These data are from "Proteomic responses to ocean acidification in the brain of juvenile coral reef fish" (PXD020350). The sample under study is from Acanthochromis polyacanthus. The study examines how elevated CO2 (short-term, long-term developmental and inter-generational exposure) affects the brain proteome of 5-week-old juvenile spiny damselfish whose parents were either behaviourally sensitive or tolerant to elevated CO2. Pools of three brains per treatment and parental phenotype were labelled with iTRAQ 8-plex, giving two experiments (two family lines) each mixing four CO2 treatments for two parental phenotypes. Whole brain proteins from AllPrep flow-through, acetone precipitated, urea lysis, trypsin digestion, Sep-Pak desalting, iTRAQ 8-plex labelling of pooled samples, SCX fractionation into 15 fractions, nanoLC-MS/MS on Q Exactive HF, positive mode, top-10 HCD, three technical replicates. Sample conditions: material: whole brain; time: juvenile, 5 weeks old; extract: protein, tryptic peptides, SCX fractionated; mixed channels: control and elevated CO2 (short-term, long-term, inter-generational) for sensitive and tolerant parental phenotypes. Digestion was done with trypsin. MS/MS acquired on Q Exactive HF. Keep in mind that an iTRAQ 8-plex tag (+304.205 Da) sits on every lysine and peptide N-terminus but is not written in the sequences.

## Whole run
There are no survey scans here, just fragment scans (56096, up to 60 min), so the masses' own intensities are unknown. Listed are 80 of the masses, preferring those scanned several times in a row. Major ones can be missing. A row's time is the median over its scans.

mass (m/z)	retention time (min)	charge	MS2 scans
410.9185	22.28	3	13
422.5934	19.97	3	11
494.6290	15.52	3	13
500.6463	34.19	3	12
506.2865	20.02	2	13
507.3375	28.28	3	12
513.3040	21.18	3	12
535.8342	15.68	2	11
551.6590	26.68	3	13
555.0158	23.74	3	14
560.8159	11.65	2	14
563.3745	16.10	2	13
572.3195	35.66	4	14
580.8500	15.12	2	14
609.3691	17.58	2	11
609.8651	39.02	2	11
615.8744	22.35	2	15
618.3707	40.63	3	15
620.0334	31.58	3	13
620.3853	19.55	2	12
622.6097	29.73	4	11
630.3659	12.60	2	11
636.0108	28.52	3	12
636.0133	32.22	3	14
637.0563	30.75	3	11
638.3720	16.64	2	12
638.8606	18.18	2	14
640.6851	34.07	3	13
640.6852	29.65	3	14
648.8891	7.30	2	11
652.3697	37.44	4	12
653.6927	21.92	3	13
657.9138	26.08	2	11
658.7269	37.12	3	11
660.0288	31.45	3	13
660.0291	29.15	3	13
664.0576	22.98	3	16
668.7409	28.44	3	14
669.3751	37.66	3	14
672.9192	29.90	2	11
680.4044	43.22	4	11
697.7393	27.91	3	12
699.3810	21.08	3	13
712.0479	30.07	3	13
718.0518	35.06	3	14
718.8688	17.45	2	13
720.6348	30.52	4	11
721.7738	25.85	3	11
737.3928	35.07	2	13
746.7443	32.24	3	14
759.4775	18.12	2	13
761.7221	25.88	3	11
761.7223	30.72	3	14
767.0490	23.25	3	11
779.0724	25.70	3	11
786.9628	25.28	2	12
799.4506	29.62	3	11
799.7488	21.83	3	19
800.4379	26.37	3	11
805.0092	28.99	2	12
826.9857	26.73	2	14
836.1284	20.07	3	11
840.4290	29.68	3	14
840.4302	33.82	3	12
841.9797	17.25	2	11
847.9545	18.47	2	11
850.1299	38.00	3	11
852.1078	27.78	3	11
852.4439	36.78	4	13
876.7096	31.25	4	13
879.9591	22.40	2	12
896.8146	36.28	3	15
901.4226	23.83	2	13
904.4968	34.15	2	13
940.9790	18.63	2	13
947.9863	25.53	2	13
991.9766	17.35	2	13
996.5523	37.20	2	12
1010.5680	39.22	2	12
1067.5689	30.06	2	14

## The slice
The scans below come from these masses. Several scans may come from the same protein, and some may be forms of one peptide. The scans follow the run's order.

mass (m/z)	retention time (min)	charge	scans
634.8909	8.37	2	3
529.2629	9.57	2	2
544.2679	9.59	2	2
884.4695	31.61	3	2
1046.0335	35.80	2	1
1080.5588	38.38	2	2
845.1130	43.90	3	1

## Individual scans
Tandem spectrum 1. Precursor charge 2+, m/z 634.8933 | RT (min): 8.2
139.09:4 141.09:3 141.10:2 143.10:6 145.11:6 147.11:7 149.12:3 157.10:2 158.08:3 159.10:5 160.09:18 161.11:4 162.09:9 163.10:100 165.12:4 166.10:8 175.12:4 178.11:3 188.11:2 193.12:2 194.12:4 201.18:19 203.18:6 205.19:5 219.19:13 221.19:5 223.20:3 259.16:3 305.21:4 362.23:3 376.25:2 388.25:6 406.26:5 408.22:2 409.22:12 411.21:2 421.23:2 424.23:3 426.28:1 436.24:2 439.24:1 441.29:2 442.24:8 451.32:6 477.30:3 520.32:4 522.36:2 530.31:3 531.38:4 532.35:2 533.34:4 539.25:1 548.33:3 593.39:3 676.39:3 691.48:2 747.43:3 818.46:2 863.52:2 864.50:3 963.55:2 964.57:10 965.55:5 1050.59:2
Candidates, best first:
1) TAAQAAK, probability 0.90
Ion assignments:
* 305.21 = intact tag
* 406.26 = b1
* 451.32 = y1
* 477.30 = b2
* 522.36 = y2
* 530.31 = b3-H2O
* 548.33 = b3
* 593.39 = y3
* 676.39 = b4
* 747.43 = b5
* 818.46 = b6
* 863.52 = y6

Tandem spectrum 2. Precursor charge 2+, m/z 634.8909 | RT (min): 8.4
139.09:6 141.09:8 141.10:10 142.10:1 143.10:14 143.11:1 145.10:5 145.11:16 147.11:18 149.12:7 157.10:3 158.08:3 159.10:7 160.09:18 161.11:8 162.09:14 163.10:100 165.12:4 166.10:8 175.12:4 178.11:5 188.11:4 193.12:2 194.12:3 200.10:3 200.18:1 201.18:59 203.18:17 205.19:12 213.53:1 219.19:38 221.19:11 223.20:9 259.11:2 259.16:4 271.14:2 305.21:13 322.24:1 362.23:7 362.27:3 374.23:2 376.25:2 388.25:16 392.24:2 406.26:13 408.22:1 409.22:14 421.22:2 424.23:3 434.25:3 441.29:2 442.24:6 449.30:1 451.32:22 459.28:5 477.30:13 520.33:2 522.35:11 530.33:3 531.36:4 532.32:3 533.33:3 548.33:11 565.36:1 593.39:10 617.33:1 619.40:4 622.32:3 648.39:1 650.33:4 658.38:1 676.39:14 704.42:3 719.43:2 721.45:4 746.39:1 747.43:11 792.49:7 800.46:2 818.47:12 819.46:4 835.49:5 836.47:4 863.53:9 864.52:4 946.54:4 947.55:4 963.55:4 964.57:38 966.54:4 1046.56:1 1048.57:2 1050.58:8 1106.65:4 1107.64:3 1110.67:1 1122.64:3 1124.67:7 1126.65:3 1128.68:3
Same precursor as scan 1 and at about the same time. The peaks in common include that scan's b3, b4, b5, b6, y1, y2, y3 and y6.
Candidates, best first:
1) TAAQAAK, probability 0.99
Ion assignments:
* 305.21 = intact tag
* 406.26 = b1
* 449.30 = a2
* 451.32 = y1
* 459.28 = b2-H2O
* 477.30 = b2
* 520.33 = a3
* 522.35 = y2
* 548.33 = b3
* 593.39 = y3
* 648.39 = a4
* 658.38 = b4-H2O
* 676.39 = b4
* 704.42 = y4-NH3
* 719.43 = a5
* 721.45 = y4
* 747.43 = b5
* 792.49 = y5
* 800.46 = b6-H2O
* 818.47 = b6
* 863.53 = y6

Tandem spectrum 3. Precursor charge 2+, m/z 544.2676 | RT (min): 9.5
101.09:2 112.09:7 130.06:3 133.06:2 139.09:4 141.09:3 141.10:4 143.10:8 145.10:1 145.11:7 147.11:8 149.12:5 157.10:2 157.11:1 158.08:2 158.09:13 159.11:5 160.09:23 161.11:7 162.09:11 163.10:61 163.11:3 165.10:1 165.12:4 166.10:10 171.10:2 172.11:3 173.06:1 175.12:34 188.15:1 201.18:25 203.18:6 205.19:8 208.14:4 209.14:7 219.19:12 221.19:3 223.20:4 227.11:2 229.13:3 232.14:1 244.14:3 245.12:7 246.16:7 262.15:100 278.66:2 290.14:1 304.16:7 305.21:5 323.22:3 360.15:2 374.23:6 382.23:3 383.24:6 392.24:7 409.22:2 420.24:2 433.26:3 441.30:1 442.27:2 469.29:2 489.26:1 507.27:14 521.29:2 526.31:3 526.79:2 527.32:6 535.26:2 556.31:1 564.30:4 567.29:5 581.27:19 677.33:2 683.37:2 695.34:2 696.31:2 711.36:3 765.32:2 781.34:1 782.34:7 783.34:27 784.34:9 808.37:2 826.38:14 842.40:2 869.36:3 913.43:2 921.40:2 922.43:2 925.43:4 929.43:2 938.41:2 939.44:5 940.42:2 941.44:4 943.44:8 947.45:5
Candidates, best first:
1) SDGFDSR, probability 0.80
Ion assignments:
* 112.09 = immonium R-NH3
* 157.11 = y1-H2O
* 158.09 = y1-NH3
* 175.12 = y1
* 244.14 = y2-H2O
* 245.12 = y2-NH3
* 262.15 = y2
* 305.21 = intact tag
* 360.15 = y3-NH3
* 392.24 = b1
* 489.26 = b2-H2O
* 507.27 = b2
* 535.26 = precursor-H2O^2
* 564.30 = b3
* 581.27 = y5
* 683.37 = a4
* 711.36 = b4
* 808.37 = b5-H2O
* 826.38 = b5
* 913.43 = b6

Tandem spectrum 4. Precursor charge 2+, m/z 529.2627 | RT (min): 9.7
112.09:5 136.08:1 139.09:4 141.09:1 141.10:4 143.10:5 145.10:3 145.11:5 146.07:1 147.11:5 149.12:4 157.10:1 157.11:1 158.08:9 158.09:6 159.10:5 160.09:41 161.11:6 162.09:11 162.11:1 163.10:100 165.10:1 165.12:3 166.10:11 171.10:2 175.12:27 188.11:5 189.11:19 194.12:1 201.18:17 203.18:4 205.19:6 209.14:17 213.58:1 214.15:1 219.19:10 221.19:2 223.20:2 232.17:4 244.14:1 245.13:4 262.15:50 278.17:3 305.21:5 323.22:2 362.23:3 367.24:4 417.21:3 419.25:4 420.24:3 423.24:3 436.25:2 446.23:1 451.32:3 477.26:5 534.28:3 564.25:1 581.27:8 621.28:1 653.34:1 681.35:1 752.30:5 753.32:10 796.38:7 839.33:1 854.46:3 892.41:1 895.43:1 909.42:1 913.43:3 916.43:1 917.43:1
Candidates, best first:
1) GDGFDSR, probability 0.99
Ion assignments:
* 112.09 = immonium R-NH3
* 157.11 = y1-H2O
* 158.09 = y1-NH3
* 175.12 = y1
* 244.14 = y2-H2O
* 245.13 = y2-NH3
* 262.15 = y2
* 305.21 = intact tag
* 362.23 = b1
* 477.26 = b2
* 534.28 = b3
* 581.27 = y5
* 681.35 = b4
* 796.38 = b5

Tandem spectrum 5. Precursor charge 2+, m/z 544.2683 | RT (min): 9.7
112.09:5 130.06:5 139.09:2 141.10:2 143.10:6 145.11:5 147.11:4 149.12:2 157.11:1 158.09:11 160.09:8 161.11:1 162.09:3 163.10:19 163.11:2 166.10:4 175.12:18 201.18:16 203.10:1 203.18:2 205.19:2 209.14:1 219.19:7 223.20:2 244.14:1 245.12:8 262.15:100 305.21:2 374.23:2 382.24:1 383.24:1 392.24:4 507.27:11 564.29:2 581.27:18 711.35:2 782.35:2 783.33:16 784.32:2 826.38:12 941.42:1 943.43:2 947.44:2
Candidates, best first:
1) SDGFDSR, probability 0.85
Ion assignments:
* 112.09 = immonium R-NH3
* 157.11 = y1-H2O
* 158.09 = y1-NH3
* 175.12 = y1
* 244.14 = y2-H2O
* 245.12 = y2-NH3
* 262.15 = y2
* 305.21 = intact tag
* 392.24 = b1
* 507.27 = b2
* 564.29 = b3
* 581.27 = y5
* 711.35 = b4
* 826.38 = b5

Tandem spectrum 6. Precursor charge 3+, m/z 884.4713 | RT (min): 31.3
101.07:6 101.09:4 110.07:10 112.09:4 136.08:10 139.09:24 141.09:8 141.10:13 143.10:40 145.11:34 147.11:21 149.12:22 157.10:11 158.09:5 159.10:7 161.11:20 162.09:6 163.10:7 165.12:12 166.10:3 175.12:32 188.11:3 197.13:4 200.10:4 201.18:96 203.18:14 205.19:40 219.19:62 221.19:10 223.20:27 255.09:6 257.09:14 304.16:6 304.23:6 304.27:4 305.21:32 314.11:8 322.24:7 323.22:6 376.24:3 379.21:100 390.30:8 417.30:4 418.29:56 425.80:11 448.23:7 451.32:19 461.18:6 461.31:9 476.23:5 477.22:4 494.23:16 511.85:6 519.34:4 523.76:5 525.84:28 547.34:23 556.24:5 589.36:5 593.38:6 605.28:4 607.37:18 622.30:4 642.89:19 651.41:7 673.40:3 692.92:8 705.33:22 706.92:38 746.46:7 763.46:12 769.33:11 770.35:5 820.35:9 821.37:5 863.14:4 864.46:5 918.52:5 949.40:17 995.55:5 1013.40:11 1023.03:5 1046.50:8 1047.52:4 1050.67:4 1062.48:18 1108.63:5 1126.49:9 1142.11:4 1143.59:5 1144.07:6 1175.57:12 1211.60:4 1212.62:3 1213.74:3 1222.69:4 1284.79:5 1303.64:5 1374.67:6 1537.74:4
Candidates, best first: no peptide assigned

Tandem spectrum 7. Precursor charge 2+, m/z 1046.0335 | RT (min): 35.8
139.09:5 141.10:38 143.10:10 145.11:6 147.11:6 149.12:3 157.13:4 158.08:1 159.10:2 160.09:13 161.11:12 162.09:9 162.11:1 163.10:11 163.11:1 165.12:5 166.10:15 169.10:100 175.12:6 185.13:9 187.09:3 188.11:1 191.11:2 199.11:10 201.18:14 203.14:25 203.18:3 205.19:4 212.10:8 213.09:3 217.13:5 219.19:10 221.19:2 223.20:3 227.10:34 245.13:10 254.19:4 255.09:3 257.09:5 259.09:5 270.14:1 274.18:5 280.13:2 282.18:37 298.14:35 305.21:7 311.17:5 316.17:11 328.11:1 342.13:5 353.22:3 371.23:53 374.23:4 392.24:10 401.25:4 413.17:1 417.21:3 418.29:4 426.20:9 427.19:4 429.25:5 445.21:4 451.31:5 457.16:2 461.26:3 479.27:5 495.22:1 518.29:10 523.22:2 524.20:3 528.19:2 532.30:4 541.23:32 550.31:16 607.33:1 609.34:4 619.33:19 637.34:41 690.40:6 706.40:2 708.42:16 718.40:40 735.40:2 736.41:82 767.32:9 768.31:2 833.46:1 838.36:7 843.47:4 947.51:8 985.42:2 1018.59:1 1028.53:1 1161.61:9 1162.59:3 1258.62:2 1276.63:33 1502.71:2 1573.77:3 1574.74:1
Candidates, best first:
1) SSASVPNVDDPEAFPALA, probability 0.99
Ion assignments:
* 185.13 = y2-H2O
* 203.14 = y2
* 274.18 = y3
* 280.13 = internal PEA-H2O
* 282.18 = internal PAL
* 298.14 = internal PEA
* 305.21 = intact tag
* 311.17 = internal VPN
* 316.17 = internal AFP
* 328.11 = internal DDP
* 342.13 = internal DPE
* 353.22 = y4-H2O
* 371.23 = y4
* 392.24 = b1
* 426.20 = internal PNVD
* 429.25 = internal FPAL
* 445.21 = internal PEAF
* 457.16 = internal DDPE
* 461.26 = b2-H2O
* 479.27 = b2
* 518.29 = y5
* 532.30 = b3-H2O
* 541.23 = internal PNVDD
* 550.31 = b3
* 619.33 = b4-H2O
* 637.34 = b4
* 708.42 = a5
* 718.40 = b5-H2O
* 736.41 = b5
* 833.46 = b6
* 947.51 = b7
* 1161.61 = b9
* 1276.63 = b10
* 1502.71 = b12
* 1573.77 = b13

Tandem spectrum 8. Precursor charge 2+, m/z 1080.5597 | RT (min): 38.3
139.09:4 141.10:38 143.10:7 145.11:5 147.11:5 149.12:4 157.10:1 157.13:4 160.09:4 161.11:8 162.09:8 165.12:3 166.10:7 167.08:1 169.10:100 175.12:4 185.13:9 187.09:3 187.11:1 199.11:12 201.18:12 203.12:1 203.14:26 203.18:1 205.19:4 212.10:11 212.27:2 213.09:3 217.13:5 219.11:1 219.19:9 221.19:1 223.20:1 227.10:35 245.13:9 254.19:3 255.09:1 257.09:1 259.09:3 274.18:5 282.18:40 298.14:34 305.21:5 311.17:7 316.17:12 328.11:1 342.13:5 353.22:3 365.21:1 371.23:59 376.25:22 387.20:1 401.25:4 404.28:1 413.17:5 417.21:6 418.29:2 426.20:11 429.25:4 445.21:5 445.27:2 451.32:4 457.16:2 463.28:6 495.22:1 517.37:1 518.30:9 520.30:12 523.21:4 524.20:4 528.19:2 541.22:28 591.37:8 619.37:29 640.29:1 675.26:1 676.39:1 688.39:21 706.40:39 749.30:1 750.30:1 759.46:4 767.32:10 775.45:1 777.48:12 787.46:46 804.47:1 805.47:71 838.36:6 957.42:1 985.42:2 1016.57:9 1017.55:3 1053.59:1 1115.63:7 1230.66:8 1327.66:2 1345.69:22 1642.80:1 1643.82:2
Candidates, best first:
1) ASGVSVPNVDDPEAFPALA, probability 0.99
Ion assignments:
* 141.10 = internal PA-CO
* 157.10 = internal GV
* 169.10 = internal PA
* 185.13 = y2-H2O
* 187.11 = internal VS
* 199.11 = internal PE-CO
* 203.14 = y2
* 212.10 = internal PN
* 213.09 = internal DP
* 217.13 = internal FP-CO
* 219.11 = internal AF
* 227.10 = internal PE
* 245.13 = internal FP
* 274.18 = y3
* 282.18 = internal PAL
* 298.14 = internal PEA
* 305.21 = intact tag
* 311.17 = internal VPN
* 316.17 = internal AFP
* 328.11 = internal DDP
* 342.13 = internal DPE
* 353.22 = y4-H2O
* 371.23 = y4
* 376.25 = b1
* 387.20 = internal AFPA
* 413.17 = internal DPEA
* 426.20 = internal PNVD
* 429.25 = internal FPAL
* 445.21 = internal PEAF
* 445.27 = b2-H2O
* 457.16 = internal DDPE
* 463.28 = b2
* 518.30 = y5
* 520.30 = b3
* 541.22 = internal PNVDD
* 591.37 = a4
* 619.37 = b4
* 688.39 = b5-H2O
* 706.40 = b5
* 777.48 = a6
* 787.46 = b6-H2O
* 805.47 = b6
* 1016.57 = b8
* 1115.63 = b9
* 1230.66 = b10
* 1327.66 = b11-H2O
* 1345.69 = b11
* 1642.80 = b14

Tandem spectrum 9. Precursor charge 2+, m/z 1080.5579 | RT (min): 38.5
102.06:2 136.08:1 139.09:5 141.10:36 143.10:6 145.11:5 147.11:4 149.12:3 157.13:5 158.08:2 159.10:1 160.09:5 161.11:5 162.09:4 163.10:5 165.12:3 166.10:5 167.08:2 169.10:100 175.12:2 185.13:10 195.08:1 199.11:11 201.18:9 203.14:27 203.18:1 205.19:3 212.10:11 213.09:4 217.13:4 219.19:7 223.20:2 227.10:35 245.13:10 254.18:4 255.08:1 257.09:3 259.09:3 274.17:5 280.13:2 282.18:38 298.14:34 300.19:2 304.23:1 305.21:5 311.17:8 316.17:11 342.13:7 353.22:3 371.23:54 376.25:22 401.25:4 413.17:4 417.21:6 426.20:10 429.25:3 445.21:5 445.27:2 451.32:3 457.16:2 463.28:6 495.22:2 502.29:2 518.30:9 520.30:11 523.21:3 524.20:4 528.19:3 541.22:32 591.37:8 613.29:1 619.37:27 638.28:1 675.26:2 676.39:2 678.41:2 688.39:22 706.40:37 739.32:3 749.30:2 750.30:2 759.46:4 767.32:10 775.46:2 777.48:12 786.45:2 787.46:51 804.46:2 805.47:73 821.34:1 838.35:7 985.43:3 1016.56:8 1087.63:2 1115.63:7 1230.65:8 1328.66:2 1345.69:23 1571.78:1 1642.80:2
The same precursor as scan 8 and at about the same time. The peaks in common include scan 8's b9, b10, b11, b14, y2, y3, y4 and y5.
Candidates, best first:
1) ASGVSVPNVDDPEAFPALA, probability 0.99
Ion assignments:
* 102.06 = immonium E
* 141.10 = internal PA-CO
* 169.10 = internal PA
* 185.13 = y2-H2O
* 199.11 = internal PE-CO
* 203.14 = y2
* 212.10 = internal PN
* 213.09 = internal DP
* 217.13 = internal FP-CO
* 227.10 = internal PE
* 245.13 = internal FP
* 274.17 = y3
* 280.13 = internal PEA-H2O
* 282.18 = internal PAL
* 298.14 = internal PEA
* 305.21 = intact tag
* 311.17 = internal VPN
* 316.17 = internal AFP
* 342.13 = internal DPE
* 353.22 = y4-H2O
* 371.23 = y4
* 376.25 = b1
* 413.17 = internal DPEA
* 426.20 = internal PNVD
* 429.25 = internal FPAL
* 445.21 = internal PEAF
* 445.27 = b2-H2O
* 463.28 = b2
* 502.29 = b3-H2O
* 518.30 = y5
* 520.30 = b3
* 541.22 = internal PNVDD
* 591.37 = a4
* 613.29 = internal PEAFPA
* 619.37 = b4
* 638.28 = internal PNVDDP
* 678.41 = a5
* 688.39 = b5-H2O
* 706.40 = b5
* 777.48 = a6
* 787.46 = b6-H2O
* 805.47 = b6
* 1016.56 = b8
* 1115.63 = b9
* 1230.65 = b10
* 1328.66 = b11-NH3
* 1345.69 = b11
* 1571.78 = b13
* 1642.80 = b14

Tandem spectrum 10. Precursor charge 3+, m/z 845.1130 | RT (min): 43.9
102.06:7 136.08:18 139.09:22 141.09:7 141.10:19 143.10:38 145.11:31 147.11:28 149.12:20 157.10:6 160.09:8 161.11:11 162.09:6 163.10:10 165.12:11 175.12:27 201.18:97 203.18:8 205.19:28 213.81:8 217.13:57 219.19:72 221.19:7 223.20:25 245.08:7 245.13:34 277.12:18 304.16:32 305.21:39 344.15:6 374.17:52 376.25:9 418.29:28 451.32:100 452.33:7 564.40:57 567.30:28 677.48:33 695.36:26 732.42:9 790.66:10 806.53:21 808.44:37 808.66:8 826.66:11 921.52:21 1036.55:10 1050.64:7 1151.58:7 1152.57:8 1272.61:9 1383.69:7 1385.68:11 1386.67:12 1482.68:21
Candidates, best first:
1) FDQLLDDESDPFEILK as its M+1 isotope, probability 0.99
Ion assignments:
* 102.06 = immonium E
* 305.21 = intact tag
* 374.17 = internal PFE
* 451.32 = y1
* 564.40 = y2
* 567.30 = b2
* 677.48 = y3
* 695.36 = b3
* 806.53 = y4
* 808.44 = b4
* 921.52 = b5
* 1036.55 = b6
* 1050.64 = y6
* 1151.58 = b7
* 1482.68 = b10

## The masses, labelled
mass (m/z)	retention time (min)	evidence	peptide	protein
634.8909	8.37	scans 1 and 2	TAAQAAK	SERPINE1 mRNA binding protein 1b (A0A3Q1HPX1)
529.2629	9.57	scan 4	GDGFDSR	SERPINE1 mRNA binding protein 1b (A0A3Q1HPX1)
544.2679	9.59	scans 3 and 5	SDGFDSR	a variant or close relative of SERPINE1 mRNA binding protein 1b (A0A3Q1HPX1)
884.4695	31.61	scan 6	no label	-
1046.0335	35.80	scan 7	SSASVPNVDDPEAFPALA	a variant or close relative of SERPINE1 mRNA binding protein 1b (A0A3Q1HPX1)
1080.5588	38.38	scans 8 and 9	ASGVSVPNVDDPEAFPALA	SERPINE1 mRNA binding protein 1b (A0A3Q1HPX1)
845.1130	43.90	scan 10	FDQLLDDESDPFEILK as its M+1 isotope	SERPINE1 mRNA binding protein 1b (A0A3Q1HPX1)

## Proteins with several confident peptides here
- Scans 1, 2, 4, 5, 7, 8, 9 and 10: 6 peptides of SERPINE1 mRNA binding protein 1b (A0A3Q1HPX1) or of its close relatives. Scan 3 may belong here too.